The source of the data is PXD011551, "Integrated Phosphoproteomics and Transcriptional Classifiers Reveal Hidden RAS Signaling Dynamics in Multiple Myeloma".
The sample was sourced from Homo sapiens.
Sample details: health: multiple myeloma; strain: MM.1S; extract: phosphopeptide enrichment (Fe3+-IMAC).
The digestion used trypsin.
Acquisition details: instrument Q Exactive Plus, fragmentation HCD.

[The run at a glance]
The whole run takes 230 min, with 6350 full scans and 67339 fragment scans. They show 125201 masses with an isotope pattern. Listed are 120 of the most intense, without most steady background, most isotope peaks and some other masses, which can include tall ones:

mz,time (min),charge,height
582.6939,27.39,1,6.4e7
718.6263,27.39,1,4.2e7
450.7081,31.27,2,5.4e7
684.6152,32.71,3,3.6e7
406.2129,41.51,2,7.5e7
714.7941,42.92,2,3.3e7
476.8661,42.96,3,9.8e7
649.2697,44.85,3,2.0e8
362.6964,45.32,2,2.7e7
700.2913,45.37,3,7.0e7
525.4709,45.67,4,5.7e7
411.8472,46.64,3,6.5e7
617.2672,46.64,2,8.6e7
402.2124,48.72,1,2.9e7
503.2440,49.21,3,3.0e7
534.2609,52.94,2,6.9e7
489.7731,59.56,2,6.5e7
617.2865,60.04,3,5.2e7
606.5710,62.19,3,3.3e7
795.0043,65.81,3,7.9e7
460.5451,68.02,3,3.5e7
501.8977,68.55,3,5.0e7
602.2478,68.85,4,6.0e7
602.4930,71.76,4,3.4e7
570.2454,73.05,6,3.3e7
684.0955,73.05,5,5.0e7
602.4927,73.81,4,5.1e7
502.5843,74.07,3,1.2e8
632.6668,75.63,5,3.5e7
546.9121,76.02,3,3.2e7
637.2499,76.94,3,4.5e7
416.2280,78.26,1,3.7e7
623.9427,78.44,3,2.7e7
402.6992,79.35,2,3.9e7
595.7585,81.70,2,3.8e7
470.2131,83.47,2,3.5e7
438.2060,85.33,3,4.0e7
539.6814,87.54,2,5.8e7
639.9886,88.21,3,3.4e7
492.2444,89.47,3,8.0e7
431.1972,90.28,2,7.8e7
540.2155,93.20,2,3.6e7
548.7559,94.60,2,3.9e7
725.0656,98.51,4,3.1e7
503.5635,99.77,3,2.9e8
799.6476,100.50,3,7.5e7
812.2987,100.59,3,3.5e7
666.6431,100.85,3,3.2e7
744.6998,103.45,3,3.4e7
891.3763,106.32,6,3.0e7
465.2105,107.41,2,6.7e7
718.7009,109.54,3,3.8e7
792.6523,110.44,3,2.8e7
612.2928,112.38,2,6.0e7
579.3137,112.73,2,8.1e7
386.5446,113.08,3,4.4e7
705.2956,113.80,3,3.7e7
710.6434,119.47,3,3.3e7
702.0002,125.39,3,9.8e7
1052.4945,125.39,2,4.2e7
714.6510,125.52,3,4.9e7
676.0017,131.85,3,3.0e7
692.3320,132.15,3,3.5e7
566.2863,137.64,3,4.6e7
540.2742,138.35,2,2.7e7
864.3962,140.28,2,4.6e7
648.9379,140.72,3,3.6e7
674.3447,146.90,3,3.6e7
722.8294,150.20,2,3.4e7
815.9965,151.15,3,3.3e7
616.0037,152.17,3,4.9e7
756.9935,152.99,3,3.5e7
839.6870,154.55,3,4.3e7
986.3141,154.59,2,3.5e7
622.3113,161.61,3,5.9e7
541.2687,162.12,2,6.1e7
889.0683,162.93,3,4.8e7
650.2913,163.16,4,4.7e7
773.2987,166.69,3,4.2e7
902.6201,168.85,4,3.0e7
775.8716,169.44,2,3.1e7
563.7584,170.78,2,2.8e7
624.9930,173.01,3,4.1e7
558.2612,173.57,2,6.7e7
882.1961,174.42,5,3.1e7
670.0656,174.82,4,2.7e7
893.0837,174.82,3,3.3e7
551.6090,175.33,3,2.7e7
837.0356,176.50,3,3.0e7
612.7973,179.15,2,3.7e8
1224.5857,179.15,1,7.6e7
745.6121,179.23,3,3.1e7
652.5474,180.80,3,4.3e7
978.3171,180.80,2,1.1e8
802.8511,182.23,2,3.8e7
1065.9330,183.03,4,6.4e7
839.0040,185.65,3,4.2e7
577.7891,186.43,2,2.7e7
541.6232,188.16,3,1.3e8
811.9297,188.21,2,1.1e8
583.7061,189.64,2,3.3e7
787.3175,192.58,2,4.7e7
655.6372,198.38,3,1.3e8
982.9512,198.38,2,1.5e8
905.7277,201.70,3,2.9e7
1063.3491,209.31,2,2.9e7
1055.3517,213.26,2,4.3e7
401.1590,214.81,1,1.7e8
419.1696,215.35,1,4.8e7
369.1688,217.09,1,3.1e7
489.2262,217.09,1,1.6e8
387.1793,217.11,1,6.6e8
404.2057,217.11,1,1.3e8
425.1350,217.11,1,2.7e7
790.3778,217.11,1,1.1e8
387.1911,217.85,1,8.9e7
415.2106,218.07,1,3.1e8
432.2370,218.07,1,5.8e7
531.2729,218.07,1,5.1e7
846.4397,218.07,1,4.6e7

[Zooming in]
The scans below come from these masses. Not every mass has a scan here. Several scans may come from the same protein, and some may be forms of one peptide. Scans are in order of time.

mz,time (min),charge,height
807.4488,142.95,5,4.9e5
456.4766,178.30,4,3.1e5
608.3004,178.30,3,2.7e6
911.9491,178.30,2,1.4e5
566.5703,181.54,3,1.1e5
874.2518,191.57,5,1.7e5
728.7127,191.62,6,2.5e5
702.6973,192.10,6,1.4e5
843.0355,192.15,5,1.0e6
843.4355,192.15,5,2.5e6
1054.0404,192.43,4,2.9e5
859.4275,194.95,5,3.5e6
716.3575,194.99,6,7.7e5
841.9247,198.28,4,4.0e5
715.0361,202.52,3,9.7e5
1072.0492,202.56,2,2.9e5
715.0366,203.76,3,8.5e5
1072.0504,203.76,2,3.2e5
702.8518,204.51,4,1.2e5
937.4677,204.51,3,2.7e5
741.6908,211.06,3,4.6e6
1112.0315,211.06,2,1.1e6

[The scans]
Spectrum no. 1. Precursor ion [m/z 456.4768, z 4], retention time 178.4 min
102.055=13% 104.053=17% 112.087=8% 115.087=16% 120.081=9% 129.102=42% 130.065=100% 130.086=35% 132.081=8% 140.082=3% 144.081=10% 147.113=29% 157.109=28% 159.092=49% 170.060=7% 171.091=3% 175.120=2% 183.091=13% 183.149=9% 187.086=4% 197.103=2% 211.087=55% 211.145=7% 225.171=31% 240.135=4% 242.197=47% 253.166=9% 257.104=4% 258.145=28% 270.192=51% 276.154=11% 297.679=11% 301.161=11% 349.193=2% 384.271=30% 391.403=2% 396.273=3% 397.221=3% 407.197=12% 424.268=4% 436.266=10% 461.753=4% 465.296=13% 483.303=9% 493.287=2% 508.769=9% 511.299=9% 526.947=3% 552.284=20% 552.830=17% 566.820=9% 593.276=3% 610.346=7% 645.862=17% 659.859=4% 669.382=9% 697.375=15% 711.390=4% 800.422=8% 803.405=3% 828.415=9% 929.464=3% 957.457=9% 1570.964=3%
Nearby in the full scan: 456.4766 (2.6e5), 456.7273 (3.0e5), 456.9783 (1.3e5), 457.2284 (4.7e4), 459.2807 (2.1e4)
Peak identities: imm. E (102.055); imm. M (104.053); imm. R-NH3 (112.087); y1-H2O (129.102); y1-NH3 (130.086); y1 (147.113); imm. W (159.092); b3-H2O^2+ (175.120); a2 (242.197); b2-NH3 (253.166); y2-H2O (258.145); b2 (270.192); y2 (276.154); internal SGR (301.161); internal PIW (397.221); y3 (407.197); internal GRPI (424.268); b4-H3PO4 (436.266); b8-H3PO4^2+ (461.753); y8^2+ (508.769); y9^2+ (552.284); b10-H3PO4^2+ (566.820); y4 (593.276); b11-H3PO4^2+ (659.859); y6 (803.405)
Leading candidate: RIPS[Phospho]WSGRPIWMEK
Reliability: 95%
Source protein: Serine/threonine-protein kinase D3 (PRKD3, O94806)

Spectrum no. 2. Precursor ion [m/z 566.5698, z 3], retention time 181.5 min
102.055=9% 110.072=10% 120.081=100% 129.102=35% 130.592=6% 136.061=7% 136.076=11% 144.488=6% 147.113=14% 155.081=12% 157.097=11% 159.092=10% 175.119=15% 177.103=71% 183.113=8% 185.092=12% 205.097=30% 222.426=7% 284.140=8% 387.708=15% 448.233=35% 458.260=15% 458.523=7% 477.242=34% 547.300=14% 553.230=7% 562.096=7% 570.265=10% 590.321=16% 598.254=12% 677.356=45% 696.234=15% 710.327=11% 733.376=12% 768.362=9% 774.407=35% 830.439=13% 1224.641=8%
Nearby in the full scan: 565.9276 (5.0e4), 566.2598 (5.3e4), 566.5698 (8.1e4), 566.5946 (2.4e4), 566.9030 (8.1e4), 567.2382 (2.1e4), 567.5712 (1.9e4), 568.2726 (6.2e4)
Peak identities: imm. F (120.081); y1 (175.119); b2-H3PO4 (183.113); y7^2+ (387.708); y4 (477.242); y5 (590.321); y6 (677.356); y7 (774.407)
Leading candidate: LS[Phospho]NGSFS[Phospho]APSLTNSR
Reliability: 40%
Lower-ranked matches: LS[Phospho]NGS[Phospho]FSAPSLTNSR (prob. 30%); LSNGS[Phospho]FS[Phospho]APSLTNSR (prob. 20%)
Source protein: Serine/threonine-protein kinase D3 (PRKD3, O94806)

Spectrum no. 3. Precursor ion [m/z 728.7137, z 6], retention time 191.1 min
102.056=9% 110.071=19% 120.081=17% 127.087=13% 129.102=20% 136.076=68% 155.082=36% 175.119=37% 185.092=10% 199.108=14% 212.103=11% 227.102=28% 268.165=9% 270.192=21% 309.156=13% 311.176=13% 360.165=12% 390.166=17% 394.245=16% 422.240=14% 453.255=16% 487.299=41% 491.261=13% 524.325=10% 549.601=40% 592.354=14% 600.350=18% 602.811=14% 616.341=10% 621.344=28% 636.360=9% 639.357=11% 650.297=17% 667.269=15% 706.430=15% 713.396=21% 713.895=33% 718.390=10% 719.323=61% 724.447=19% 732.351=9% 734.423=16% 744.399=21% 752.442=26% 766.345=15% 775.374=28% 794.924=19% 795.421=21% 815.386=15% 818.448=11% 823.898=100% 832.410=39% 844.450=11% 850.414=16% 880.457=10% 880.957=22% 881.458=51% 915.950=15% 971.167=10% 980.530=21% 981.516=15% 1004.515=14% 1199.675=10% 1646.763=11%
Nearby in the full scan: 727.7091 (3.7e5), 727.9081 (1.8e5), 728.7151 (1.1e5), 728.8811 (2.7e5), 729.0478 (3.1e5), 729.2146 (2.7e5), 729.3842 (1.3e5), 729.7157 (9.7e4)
Peak identities: imm. E (102.056); imm. H (110.071); b2-NH3^2+ (127.087); imm. Y (136.076); internal PG (155.082); y1 (175.119); internal PS (185.092); internal PE-CO (199.108); internal GPG (212.103); internal PE (227.102); internal LPG (268.165); b2 (270.192); internal PGPG (309.156); b6-H2O^2+ (360.165); internal PEY (390.166); internal PGPGL (422.240); b4-H3PO4 (453.255); y4 (487.299); y14^3+ (549.601); internal PRPLQ (592.354); y10^2+ (602.811); y5 (616.341); b6-H3PO4 (639.357); b5 (650.297); internal PSEESH (667.269); b6-H2O (719.323); y6 (744.399); b7-H3PO4 (752.442); y13^2+ (775.374); y14-NH3^2+ (815.386); y14^2+ (823.898); b7-H2O (832.410); b7 (850.414); y7 (881.458); y16^2+ (915.950); y8 (980.530)
Leading candidate: RLS[Phospho]NVSLPGPGLSVPRPLQPEYVALPSEESHVHQEPSKR
Reliability: 90%
Source protein: Serine/threonine-protein kinase D3 (PRKD3, O94806)

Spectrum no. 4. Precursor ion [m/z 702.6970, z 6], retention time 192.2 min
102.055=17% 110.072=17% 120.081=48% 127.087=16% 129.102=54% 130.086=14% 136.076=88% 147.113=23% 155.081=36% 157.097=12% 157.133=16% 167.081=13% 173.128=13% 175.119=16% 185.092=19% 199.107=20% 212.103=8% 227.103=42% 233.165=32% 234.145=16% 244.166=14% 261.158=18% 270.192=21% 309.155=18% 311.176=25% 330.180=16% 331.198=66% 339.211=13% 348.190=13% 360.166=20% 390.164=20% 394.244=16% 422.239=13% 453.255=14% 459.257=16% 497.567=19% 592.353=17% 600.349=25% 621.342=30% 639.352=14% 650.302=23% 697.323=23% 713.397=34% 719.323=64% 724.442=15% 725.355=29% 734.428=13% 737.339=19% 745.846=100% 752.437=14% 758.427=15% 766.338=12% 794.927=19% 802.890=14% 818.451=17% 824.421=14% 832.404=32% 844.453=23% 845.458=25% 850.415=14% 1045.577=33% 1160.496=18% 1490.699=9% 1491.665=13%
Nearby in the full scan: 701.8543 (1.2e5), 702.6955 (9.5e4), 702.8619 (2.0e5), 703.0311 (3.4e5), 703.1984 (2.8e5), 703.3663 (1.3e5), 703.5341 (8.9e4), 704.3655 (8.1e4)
Against scan 3, this peptide measures about 156.10 Da lighter. Shared peaks include scan 3's b2, b5 and b7. Shifted by that mass, divided by the ion's charge: scan 3's y4 to 331.198 (y3 here), y7 to 725.355 (y6 here), y8 to 824.421 (y7 here), y13^2+ to 697.323 (y12^2+ here), y14^2+ to 745.846 (y13^2+ here).
Peak identities: imm. E (102.055); imm. H (110.072); b2-NH3^2+ (127.087); y1-H2O (129.102); y1-NH3 (130.086); imm. Y (136.076); y1 (147.113); internal PG (155.081); y3-H2O^2+ (157.097); internal PS-H2O (167.081); internal PS (185.092); internal PE-CO (199.107); internal GPG (212.103); internal PE (227.103); y2 (234.145); b2 (270.192); internal PGPG (309.155); y3 (331.198); b3-H3PO4 (339.211); b6-H2O^2+ (360.166); internal PEY (390.164); internal PGPGL (422.239); b4-H3PO4 (453.255); y13^3+ (497.567); internal PRPLQ (592.353); b6-H3PO4 (639.352); b5 (650.302); y12^2+ (697.323); b6-H2O (719.323); y6 (725.355); b6 (737.339); y13^2+ (745.846); b7-H3PO4 (752.437); y7 (824.421); b7-H2O (832.404); b7 (850.415); y13 (1490.699)
Leading candidate: RLS[Phospho]NVSLPGPGLSVPRPLQPEYVALPSEESHVHQEPSK
Reliability: 90%
Source protein: Serine/threonine-protein kinase D3 (PRKD3, O94806)

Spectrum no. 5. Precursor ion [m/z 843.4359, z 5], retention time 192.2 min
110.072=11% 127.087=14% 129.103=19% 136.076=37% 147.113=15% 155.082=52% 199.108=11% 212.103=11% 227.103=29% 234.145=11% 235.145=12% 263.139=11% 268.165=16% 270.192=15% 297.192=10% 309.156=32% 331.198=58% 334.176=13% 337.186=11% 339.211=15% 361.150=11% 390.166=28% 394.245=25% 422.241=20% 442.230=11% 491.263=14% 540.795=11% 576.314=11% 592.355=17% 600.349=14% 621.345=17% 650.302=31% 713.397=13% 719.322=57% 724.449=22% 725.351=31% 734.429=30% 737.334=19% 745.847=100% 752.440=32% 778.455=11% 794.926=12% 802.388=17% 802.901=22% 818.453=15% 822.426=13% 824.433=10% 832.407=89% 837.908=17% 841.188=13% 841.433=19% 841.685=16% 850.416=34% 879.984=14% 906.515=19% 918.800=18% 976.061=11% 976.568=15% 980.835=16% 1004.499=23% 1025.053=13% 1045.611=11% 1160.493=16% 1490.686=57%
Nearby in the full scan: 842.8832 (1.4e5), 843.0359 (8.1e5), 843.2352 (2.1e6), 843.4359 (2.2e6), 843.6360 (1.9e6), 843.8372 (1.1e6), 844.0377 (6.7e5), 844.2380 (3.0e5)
Peak identities: imm. H (110.072); b2-NH3^2+ (127.087); y1-H2O (129.103); imm. Y (136.076); y1 (147.113); internal PG (155.082); internal PE-CO (199.108); internal GPG (212.103); internal PE (227.103); y2 (234.145); internal YV-CO (235.145); internal YV (263.139); internal LPG (268.165); b2 (270.192); internal PGPG (309.156); y3 (331.198); internal YVA (334.176); b3-H3PO4 (339.211); internal PEY (390.166); internal PGPGL (422.241); y4-H2O (442.230); internal PRPLQ (592.355); b5 (650.302); b6-H2O (719.322); y6 (725.351); b6 (737.334); y13^2+ (745.847); b7-H3PO4 (752.440); y14^2+ (802.388); a7 (822.426); y7 (824.433); b7-H2O (832.407); y15^2+ (837.908); b7 (850.416); b9-H3PO4 (906.515); y24^3+ (918.800); b19-H3PO4^2+ (976.061); b19-H3PO4^2+ 13C (976.568); y26^3+ (980.835); b9 (1004.499); b19^2+ (1025.053); y13 (1490.686)
Leading candidate: RLS[Phospho]NVSLPGPGLSVPRPLQPEYVALPSEESHVHQEPSK with an M+2 precursor
Reliability: 90%
Source protein: Serine/threonine-protein kinase D3 (PRKD3, O94806)

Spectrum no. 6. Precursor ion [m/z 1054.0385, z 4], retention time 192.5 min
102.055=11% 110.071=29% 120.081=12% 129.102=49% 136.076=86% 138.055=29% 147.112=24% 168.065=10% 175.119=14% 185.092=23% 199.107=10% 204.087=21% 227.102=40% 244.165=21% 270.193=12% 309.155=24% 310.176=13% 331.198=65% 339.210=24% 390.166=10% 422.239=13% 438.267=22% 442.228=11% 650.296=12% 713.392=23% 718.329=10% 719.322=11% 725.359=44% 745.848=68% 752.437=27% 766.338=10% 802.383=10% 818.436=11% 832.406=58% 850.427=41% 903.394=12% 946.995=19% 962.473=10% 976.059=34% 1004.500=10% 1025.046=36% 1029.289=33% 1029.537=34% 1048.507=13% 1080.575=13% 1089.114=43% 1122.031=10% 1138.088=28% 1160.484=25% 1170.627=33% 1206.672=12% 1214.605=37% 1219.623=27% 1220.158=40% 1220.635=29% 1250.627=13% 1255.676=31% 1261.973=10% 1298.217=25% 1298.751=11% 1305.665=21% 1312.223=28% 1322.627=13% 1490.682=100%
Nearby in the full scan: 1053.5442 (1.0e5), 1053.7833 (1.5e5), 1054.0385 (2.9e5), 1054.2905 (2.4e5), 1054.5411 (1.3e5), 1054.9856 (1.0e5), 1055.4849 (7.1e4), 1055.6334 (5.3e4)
Peak identities: imm. E (102.055); imm. H (110.071); y1-H2O (129.102); imm. Y (136.076); y1 (147.112); internal PS (185.092); internal PE-CO (199.107); internal PE (227.102); b2 (270.193); internal PGPG (309.155); y3 (331.198); b3-H3PO4 (339.210); internal PEY (390.166); internal PGPGL (422.239); y4-H2O (442.228); b5 (650.296); b6-H2O (719.322); y6 (725.359); y13^2+ (745.848); b7-H3PO4 (752.437); y14^2+ (802.383); b7-H2O (832.406); b7 (850.427); b19-H3PO4^2+ (976.059); b9 (1004.500); b19^2+ (1025.046); y9 (1048.507); b21-H3PO4^2+ (1089.114); b21^2+ (1138.088); b22-H3PO4^2+ (1170.627); b22^2+ (1219.623); b23-H3PO4^2+ (1220.158); b24-H3PO4^2+ (1255.676); b25-H3PO4^2+ (1312.223); y13 (1490.682)
Leading candidate: RLS[Phospho]NVSLPGPGLSVPRPLQPEYVALPSEESHVHQEPSK with an M+2 precursor
Reliability: 90%
Source protein: Serine/threonine-protein kinase D3 (PRKD3, O94806)

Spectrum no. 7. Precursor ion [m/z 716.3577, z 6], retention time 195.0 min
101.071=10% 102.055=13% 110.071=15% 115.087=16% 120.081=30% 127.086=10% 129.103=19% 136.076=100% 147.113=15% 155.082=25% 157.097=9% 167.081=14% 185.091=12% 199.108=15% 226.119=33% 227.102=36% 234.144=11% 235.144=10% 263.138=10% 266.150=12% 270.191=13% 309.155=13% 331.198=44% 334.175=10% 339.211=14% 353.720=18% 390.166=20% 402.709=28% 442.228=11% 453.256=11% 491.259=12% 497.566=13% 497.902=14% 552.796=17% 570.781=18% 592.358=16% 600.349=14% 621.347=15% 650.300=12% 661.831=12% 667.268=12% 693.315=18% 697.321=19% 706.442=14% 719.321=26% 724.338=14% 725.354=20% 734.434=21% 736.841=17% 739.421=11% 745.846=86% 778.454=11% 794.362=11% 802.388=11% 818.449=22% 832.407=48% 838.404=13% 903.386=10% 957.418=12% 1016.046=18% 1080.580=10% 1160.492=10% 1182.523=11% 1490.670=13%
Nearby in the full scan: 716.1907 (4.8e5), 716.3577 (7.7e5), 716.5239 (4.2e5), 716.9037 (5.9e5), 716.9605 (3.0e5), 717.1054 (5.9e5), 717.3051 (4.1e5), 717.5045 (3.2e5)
Peak identities: imm. Q (101.071); imm. E (102.055); imm. H (110.071); b2-NH3^2+ (127.086); y1-H2O (129.103); imm. Y (136.076); y1 (147.113); internal PG (155.082); y3-H2O^2+ (157.097); internal PS-H2O (167.081); internal PS (185.091); internal PE-CO (199.108); internal QP (226.119); internal PE (227.102); y2 (234.144); internal YV-CO (235.144); internal YV (263.138); b2 (270.191); internal PGPG (309.155); y3 (331.198); internal YVA (334.175); b3-H3PO4 (339.211); internal PEY (390.166); y4-H2O (442.228); b4-H3PO4 (453.256); y13^3+ (497.566); y13^3+ 13C (497.902); b11-H3PO4^2+ (570.781); internal PRPLQ (592.358); b5 (650.300); internal PSEESH (667.268); y12^2+ (697.321); b6-H3PO4 (719.321); y6 (725.354); y13-H2O^2+ (736.841); y13^2+ (745.846); y14^2+ (802.388); b7-H3PO4 (832.407); b19-H3PO4^2+ (1016.046); y13 (1490.670)
Leading candidate: RLS[Phospho]NVS[Phospho]LPGPGLSVPRPLQPEYVALPSEESHVHQEPSK with an M+2 precursor
Reliability: 90%
Source protein: Serine/threonine-protein kinase D3 (PRKD3, O94806)

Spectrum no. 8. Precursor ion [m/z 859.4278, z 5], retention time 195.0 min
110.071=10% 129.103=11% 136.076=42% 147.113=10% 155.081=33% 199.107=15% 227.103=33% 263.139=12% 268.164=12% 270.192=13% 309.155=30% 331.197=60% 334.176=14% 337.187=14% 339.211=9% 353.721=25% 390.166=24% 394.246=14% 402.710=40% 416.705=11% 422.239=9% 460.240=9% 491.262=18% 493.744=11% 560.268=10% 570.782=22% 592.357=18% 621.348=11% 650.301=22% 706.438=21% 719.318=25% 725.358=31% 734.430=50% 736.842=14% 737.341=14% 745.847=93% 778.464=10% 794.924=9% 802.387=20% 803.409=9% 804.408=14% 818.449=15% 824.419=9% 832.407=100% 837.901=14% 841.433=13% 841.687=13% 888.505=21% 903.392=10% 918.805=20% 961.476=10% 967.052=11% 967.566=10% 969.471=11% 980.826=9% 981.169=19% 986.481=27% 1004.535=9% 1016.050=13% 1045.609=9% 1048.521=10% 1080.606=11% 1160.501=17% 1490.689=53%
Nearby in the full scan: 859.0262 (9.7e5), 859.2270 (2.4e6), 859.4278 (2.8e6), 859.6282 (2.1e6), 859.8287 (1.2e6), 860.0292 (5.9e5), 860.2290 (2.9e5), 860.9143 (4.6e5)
Peak identities: imm. H (110.071); y1-H2O (129.103); imm. Y (136.076); y1 (147.113); internal PG (155.081); internal PE-CO (199.107); internal PE (227.103); internal YV (263.139); internal LPG (268.164); b2 (270.192); internal PGPG (309.155); y3 (331.197); internal YVA (334.176); b3-H3PO4 (339.211); internal PEY (390.166); b7-H3PO4^2+ (416.705); internal PGPGL (422.239); y4 (460.240); b9-H3PO4^2+ (493.744); internal PEYVA (560.268); b11-H3PO4^2+ (570.782); internal PRPLQ (592.357); b5 (650.301); b6-H3PO4 (719.318); y6 (725.358); y13-H2O^2+ (736.842); y13-NH3^2+ (737.341); y13^2+ (745.847); y14^2+ (802.387); y7 (824.419); b7-H3PO4 (832.407); y15^2+ (837.901); y24^3+ (918.805); y8 (961.476); y26^3+ (980.826); y26^3+ 13C (981.169); b9-H3PO4 (986.481); b19-H3PO4^2+ (1016.050); y9 (1048.521); y13 (1490.689)
Leading candidate: RLS[Phospho]NVS[Phospho]LPGPGLSVPRPLQPEYVALPSEESHVHQEPSK with an M+2 precursor
Reliability: 99%
Source protein: Serine/threonine-protein kinase D3 (PRKD3, O94806)

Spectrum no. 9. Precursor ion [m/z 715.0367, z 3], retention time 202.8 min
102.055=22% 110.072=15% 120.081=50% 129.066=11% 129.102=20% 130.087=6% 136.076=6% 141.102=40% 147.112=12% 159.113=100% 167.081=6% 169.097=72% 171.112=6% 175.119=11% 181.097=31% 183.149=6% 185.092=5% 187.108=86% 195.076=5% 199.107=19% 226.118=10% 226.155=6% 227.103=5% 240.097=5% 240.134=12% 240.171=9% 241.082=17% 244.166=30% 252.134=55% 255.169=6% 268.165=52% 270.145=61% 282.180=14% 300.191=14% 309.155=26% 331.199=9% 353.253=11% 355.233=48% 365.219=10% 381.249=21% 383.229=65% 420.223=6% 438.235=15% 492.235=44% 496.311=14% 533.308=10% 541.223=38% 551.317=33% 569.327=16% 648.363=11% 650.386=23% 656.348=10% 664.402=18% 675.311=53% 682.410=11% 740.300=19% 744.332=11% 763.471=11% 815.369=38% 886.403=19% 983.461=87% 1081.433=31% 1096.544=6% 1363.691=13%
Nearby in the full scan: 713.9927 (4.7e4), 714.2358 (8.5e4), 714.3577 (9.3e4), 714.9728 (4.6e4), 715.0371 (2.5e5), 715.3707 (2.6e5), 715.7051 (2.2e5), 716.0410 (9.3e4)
Peak identities: y1-H2O (129.102); y1-NH3 (130.087); y1 (147.112); a2 (159.113); internal SP-H2O (167.081); b2-H2O (169.097); internal AV (171.112); internal PT-H2O (181.097); internal SP (185.092); b2 (187.108); internal PT (199.107); y2-H2O (226.155); internal PAA (240.134); y2 (244.166); internal PTA-H2O (252.134); internal PAV (268.165); internal PTA (270.145); b3-H2O (282.180); b3 (300.191); y3 (331.199); internal IPAV (381.249); internal LPTA (383.229); y10-H3PO4^2+ (492.235); y10^2+ (541.223); b6-H2O (551.317); b6 (569.327); b7-H2O (664.402); y6 (675.311); b7 (682.410); y7-H3PO4 (744.332); y8-H3PO4 (815.369); y9-H3PO4 (886.403); y10-H3PO4 (983.461); y10 (1081.433); y11-H3PO4 (1096.544); y14-H3PO4 (1363.691)
Leading candidate: SVLPTAIPAVLPAAS[Phospho]PC[Carbamidomethyl]SSPK
Reliability: 99%
Source protein: Serine/threonine-protein kinase D3 (PRKD3, O94806)

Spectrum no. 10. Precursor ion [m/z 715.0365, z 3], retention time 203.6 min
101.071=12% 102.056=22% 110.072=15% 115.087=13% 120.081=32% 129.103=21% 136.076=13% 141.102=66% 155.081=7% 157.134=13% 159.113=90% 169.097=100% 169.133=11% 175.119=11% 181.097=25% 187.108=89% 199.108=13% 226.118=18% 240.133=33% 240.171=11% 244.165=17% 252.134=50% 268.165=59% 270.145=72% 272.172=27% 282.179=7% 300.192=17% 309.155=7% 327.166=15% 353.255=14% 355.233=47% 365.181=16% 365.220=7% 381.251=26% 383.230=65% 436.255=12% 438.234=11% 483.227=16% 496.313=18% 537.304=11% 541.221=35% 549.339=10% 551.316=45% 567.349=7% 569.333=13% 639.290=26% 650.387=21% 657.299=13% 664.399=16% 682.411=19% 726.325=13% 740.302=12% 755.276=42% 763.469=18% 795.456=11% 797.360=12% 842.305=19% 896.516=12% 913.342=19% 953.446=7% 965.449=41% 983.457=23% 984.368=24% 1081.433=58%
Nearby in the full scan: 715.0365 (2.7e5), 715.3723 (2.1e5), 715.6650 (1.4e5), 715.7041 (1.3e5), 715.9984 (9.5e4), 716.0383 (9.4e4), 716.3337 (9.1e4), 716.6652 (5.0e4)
Same precursor as scan 9. A modification may sit on another residue here, which would move the fragments between the two sites. The peaks in common include scan 9's b2, b3, b6, b7, y2, y10 and y10^2+.
Peak identities: y1-H2O (129.103); a2 (159.113); b2-H2O (169.097); b2 (187.108); internal PAA (240.133); y2 (244.165); internal PTA-H2O (252.134); internal PAV (268.165); internal PTA (270.145); b3-H2O (282.179); b3 (300.192); internal PAAS (327.166); internal IPAV (381.251); internal LPTA (383.230); y10^2+ (541.221); internal PAVLPA (549.339); b6-H2O (551.316); b6 (569.333); y6-H3PO4 (657.299); b7-H2O (664.399); b7 (682.411); y6 (755.276); y7 (842.305); y8 (913.342); y10-H3PO4 (983.457); y9 (984.368); y10 (1081.433)
Leading candidate: SVLPTAIPAVLPAASPC[Carbamidomethyl]SS[Phospho]PK
Reliability: 85%
Lower-ranked matches: SVLPTAIPAVLPAASPC[Carbamidomethyl]S[Phospho]SPK (prob. 15%)
Source protein: Serine/threonine-protein kinase D3 (PRKD3, O94806)

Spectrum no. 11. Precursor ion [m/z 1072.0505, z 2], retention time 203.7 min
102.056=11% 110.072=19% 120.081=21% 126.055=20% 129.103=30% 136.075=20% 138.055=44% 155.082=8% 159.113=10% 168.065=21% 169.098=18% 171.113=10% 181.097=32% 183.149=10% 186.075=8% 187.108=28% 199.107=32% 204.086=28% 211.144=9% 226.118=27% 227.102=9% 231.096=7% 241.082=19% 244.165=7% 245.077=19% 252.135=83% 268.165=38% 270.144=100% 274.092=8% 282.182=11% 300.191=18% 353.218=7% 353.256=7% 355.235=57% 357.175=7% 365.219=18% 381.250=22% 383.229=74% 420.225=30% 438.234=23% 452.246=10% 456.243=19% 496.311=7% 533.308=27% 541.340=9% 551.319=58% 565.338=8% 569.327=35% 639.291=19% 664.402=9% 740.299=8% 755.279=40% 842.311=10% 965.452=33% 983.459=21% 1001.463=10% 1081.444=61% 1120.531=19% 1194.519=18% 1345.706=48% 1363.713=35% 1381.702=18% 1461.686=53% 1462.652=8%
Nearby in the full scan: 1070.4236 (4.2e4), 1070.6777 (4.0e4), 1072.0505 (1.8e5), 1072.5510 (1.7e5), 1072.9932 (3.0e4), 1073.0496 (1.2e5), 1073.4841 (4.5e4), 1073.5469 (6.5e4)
Same neutral mass as scan 10, at another charge and at about the same time. Recurring here: scan 10's b2, b3, b6, y2, y6, y7 and y10.
Peak identities: y1-H2O (129.103); a2 (159.113); b2-H2O (169.098); b2 (187.108); y2 (244.165); internal PTA-H2O (252.135); internal PAV (268.165); internal PTA (270.144); b3-H2O (282.182); b3 (300.191); internal AIPA (353.218); internal IPAV (381.250); internal LPTA (383.229); b6-H2O (551.319); b6 (569.327); b7-H2O (664.402); y6 (755.279); y7 (842.311); y10-H3PO4 (983.459); y10 (1081.444); y11 (1194.519); y14-H3PO4 (1363.713); y14 (1461.686)
Leading candidate: SVLPTAIPAVLPAASPC[Carbamidomethyl]SS[Phospho]PK
Reliability: 70%
Lower-ranked matches: SVLPTAIPAVLPAASPC[Carbamidomethyl]S[Phospho]SPK (prob. 20%)
Source protein: Serine/threonine-protein kinase D3 (PRKD3, O94806)

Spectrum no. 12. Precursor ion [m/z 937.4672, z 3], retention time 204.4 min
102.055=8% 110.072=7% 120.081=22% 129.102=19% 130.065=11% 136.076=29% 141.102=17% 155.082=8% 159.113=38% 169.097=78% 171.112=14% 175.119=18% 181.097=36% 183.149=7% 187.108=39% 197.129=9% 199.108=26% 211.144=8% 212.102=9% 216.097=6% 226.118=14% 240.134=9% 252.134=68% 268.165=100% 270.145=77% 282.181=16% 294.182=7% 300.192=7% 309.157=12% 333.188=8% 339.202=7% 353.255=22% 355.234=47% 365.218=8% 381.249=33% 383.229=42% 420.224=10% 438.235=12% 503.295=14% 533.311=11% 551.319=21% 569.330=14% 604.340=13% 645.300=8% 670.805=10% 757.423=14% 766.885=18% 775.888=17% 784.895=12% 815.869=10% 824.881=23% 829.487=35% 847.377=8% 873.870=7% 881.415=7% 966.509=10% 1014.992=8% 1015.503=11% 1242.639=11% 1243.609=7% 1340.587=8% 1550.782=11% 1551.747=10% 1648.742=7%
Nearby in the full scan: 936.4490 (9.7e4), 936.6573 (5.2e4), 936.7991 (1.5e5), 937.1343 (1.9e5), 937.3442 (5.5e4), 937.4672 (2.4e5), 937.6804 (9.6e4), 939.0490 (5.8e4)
Peak identities: a2 (159.113); b2-H2O (169.097); y1 (175.119); b2 (187.108); internal PAA (240.134); internal PTA-H2O (252.134); internal PAV (268.165); internal PTA (270.145); b3-H2O (282.181); b3 (300.192); y3 (333.188); internal IPAV (381.249); internal LPTA (383.229); y5 (503.295); b6-H2O (551.319); b6 (569.330); y6 (604.340); y12^2+ (670.805); y16-H3PO4^2+ (824.881); y8 (829.487); y16^2+ (873.870); y17-H3PO4^2+ (881.415); y20-H3PO4^2+ (1014.992); y20-H3PO4^2+ 13C (1015.503); y16-H3PO4 (1648.742)
Leading candidate: SVLPTAIPAVLPAAS[Phospho]PC[Carbamidomethyl]SS[Phospho]PKTGLSAR with an M+2 precursor
Reliability: 75%
Lower-ranked matches: SVLPTAIPAVLPAAS[Phospho]PC[Carbamidomethyl]S[Phospho]SPKTGLSAR with an M+2 precursor (prob. 15%)
Source protein: Serine/threonine-protein kinase D3 (PRKD3, O94806)

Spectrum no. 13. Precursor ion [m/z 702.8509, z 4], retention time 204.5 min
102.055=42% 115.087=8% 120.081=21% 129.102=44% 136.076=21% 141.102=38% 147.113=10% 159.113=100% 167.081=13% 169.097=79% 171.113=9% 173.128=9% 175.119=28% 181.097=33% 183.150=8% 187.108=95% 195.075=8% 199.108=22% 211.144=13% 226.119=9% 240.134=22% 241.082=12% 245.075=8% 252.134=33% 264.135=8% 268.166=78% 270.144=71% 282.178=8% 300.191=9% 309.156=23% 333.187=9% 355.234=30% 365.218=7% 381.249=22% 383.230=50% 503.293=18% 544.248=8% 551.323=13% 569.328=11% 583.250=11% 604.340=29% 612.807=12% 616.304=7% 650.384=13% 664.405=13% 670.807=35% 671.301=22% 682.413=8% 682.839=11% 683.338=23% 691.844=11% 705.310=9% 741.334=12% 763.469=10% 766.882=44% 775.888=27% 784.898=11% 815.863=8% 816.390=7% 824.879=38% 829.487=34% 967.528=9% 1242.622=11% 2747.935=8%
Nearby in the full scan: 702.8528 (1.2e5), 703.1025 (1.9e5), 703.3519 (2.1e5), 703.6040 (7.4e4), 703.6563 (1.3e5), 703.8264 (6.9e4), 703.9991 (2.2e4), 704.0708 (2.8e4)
Relative to scan 9, the neutral mass is about 665.29 Da heavier. The peaks in common include that scan's b2, b3, b6 and b7.
Peak identities: a2 (159.113); b2-H2O (169.097); y1 (175.119); b2 (187.108); internal PAA (240.134); internal PTA-H2O (252.134); internal PAV (268.166); internal PTA (270.144); b3-H2O (282.178); b3 (300.191); y3 (333.187); internal IPAV (381.249); internal LPTA (383.230); y5 (503.293); b6-H2O (551.323); b6 (569.328); y6 (604.340); b7-H2O (664.405); y12^2+ (670.807); b7 (682.413); y13-H3PO4^2+ (705.310); y16-H3PO4^2+ (824.879); y8 (829.487); y12-H3PO4 (1242.622)
Leading candidate: SVLPTAIPAVLPAAS[Phospho]PC[Carbamidomethyl]SS[Phospho]PKTGLSAR
Reliability: 60%
Lower-ranked matches: SVLPTAIPAVLPAAS[Phospho]PC[Carbamidomethyl]S[Phospho]SPKTGLSAR (prob. 30%)
Source protein: Serine/threonine-protein kinase D3 (PRKD3, O94806)

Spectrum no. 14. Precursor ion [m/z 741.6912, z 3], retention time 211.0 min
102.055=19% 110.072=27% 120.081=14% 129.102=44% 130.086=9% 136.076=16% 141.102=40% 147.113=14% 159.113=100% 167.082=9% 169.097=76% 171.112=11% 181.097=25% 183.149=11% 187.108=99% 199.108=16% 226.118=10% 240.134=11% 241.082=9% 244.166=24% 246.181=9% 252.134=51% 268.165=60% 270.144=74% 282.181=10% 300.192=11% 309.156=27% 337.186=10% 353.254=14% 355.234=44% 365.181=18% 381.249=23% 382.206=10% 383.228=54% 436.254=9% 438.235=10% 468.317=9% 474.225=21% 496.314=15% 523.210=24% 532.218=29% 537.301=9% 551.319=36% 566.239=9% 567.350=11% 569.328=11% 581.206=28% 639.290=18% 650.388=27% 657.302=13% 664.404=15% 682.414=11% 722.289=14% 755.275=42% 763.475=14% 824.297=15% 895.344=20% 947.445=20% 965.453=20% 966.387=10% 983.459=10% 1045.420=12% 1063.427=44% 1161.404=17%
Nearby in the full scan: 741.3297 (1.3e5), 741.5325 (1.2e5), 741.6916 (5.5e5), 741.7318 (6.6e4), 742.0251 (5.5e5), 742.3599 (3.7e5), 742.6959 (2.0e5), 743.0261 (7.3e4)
Against scan 9, the neutral mass is about 79.96 Da heavier. Recurring here: that scan's b2, b3, b6, b7, y1 and y2. Moved by the same mass, divided by the ion's charge: scan 9's y6 to 755.275, y10 to 1161.404, y10^2+ to 581.206.
Peak identities: y1-H2O (129.102); y1-NH3 (130.086); y1 (147.113); a2 (159.113); b2-H2O (169.097); internal AV (171.112); internal PT-H2O (181.097); b2 (187.108); internal PT (199.108); internal PAA (240.134); y2 (244.166); internal PTA-H2O (252.134); internal PAV (268.165); internal PTA (270.144); b3-H2O (282.181); b3 (300.192); internal IPAV (381.249); internal LPTA (383.228); y10-H3PO4^2+ (532.218); b6-H2O (551.319); b6 (569.328); y10^2+ (581.206); y6-H3PO4 (657.302); b7-H2O (664.404); b7 (682.414); y6 (755.275); y7-H3PO4 (824.297); y8-H3PO4 (895.344); y10-H3PO4 (1063.427); y10 (1161.404)
Leading candidate: SVLPTAIPAVLPAAS[Phospho]PC[Carbamidomethyl]SS[Phospho]PK
Reliability: 75%
Lower-ranked matches: SVLPTAIPAVLPAAS[Phospho]PC[Carbamidomethyl]S[Phospho]SPK (prob. 20%)
Source protein: Serine/threonine-protein kinase D3 (PRKD3, O94806)

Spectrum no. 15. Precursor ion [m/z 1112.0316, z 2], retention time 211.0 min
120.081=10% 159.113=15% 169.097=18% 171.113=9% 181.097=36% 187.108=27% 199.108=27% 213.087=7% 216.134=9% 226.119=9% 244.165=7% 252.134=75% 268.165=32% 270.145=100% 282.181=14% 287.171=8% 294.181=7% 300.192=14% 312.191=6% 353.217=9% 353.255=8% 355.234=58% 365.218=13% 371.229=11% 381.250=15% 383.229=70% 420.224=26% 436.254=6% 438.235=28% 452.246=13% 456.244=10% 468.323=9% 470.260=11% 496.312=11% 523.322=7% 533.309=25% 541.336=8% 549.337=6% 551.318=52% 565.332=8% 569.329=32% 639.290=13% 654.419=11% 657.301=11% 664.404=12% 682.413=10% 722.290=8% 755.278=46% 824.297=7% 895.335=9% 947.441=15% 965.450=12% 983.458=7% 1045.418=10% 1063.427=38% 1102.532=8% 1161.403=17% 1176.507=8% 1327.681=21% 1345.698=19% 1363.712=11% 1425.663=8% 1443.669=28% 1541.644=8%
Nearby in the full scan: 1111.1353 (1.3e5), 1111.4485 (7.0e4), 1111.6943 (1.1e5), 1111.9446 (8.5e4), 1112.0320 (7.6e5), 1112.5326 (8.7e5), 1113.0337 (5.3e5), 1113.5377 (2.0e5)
Against scan 9, this peptide measures about 79.96 Da heavier. The peaks in common include that scan's b2, b3, b6, b7 and y2. Shifted by that mass: scan 9's y6 to 755.278, y10 to 1161.403.
Peak identities: a2 (159.113); b2-H2O (169.097); b2 (187.108); y2 (244.165); internal PTA-H2O (252.134); internal PAV (268.165); internal PTA (270.145); b3-H2O (282.181); internal LPT-H2O (294.181); b3 (300.192); internal LPT (312.191); internal AIPA (353.217); internal IPAV (381.250); internal LPTA (383.229); a6 (541.336); internal PAVLPA (549.337); b6-H2O (551.318); b6 (569.329); a7 (654.419); y6-H3PO4 (657.301); b7-H2O (664.404); b7 (682.413); y6 (755.278); y7-H3PO4 (824.297); y8-H3PO4 (895.335); y10-H3PO4 (1063.427); y10 (1161.403); y11-H3PO4 (1176.507); y14-H3PO4 (1443.669); y14 (1541.644)
Leading candidate: SVLPTAIPAVLPAAS[Phospho]PC[Carbamidomethyl]SS[Phospho]PK
Reliability: 80%
Lower-ranked matches: SVLPTAIPAVLPAAS[Phospho]PC[Carbamidomethyl]S[Phospho]SPK (prob. 20%)
Source protein: Serine/threonine-protein kinase D3 (PRKD3, O94806)

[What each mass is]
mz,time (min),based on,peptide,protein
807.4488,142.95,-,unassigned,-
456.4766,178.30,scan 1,RIPS[Phospho]WSGRPIWMEK,PRKD3
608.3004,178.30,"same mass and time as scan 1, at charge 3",RIPS[Phospho]WSGRPIWMEK,PRKD3
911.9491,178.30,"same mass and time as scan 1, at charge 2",RIPS[Phospho]WSGRPIWMEK,PRKD3
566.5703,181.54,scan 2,LS[Phospho]NGSFS[Phospho]APSLTNSR (site uncertain),PRKD3
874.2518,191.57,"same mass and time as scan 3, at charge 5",RLS[Phospho]NVSLPGPGLSVPRPLQPEYVALPSEESHVHQEPSKR,PRKD3
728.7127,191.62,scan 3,RLS[Phospho]NVSLPGPGLSVPRPLQPEYVALPSEESHVHQEPSKR,PRKD3
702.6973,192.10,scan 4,RLS[Phospho]NVSLPGPGLSVPRPLQPEYVALPSEESHVHQEPSK,PRKD3
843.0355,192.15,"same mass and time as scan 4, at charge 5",RLS[Phospho]NVSLPGPGLSVPRPLQPEYVALPSEESHVHQEPSK,PRKD3
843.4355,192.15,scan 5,RLS[Phospho]NVSLPGPGLSVPRPLQPEYVALPSEESHVHQEPSK with an M+2 precursor,PRKD3
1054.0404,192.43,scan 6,RLS[Phospho]NVSLPGPGLSVPRPLQPEYVALPSEESHVHQEPSK with an M+2 precursor,PRKD3
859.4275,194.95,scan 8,RLS[Phospho]NVS[Phospho]LPGPGLSVPRPLQPEYVALPSEESHVHQEPSK with an M+2 precursor,PRKD3
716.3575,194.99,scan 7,RLS[Phospho]NVS[Phospho]LPGPGLSVPRPLQPEYVALPSEESHVHQEPSK with an M+2 precursor,PRKD3
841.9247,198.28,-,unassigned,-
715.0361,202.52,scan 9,SVLPTAIPAVLPAAS[Phospho]PC[Carbamidomethyl]SSPK,PRKD3
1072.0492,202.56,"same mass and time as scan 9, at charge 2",SVLPTAIPAVLPAAS[Phospho]PC[Carbamidomethyl]SSPK,PRKD3
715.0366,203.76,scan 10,SVLPTAIPAVLPAASPC[Carbamidomethyl]SS[Phospho]PK (site uncertain),PRKD3
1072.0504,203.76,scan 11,SVLPTAIPAVLPAASPC[Carbamidomethyl]SS[Phospho]PK (site uncertain),PRKD3
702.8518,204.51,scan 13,SVLPTAIPAVLPAAS[Phospho]PC[Carbamidomethyl]SS[Phospho]PKTGLSAR (site uncertain),PRKD3
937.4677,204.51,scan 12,SVLPTAIPAVLPAAS[Phospho]PC[Carbamidomethyl]SS[Phospho]PKTGLSAR with an M+2 precursor (site uncertain),PRKD3
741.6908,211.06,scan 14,SVLPTAIPAVLPAAS[Phospho]PC[Carbamidomethyl]SS[Phospho]PK (site uncertain),PRKD3
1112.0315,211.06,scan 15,SVLPTAIPAVLPAAS[Phospho]PC[Carbamidomethyl]SS[Phospho]PK (site uncertain),PRKD3

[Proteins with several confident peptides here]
- Scans 1, 2, 3, 4, 5, 6, 7, 8, 9, 10, 11, 12, 13, 14 and 15: 6 peptides of Serine/threonine-protein kinase D3 (PRKD3, O94806). These scans cover residues 13-54 and 211-262 of its 890 residues.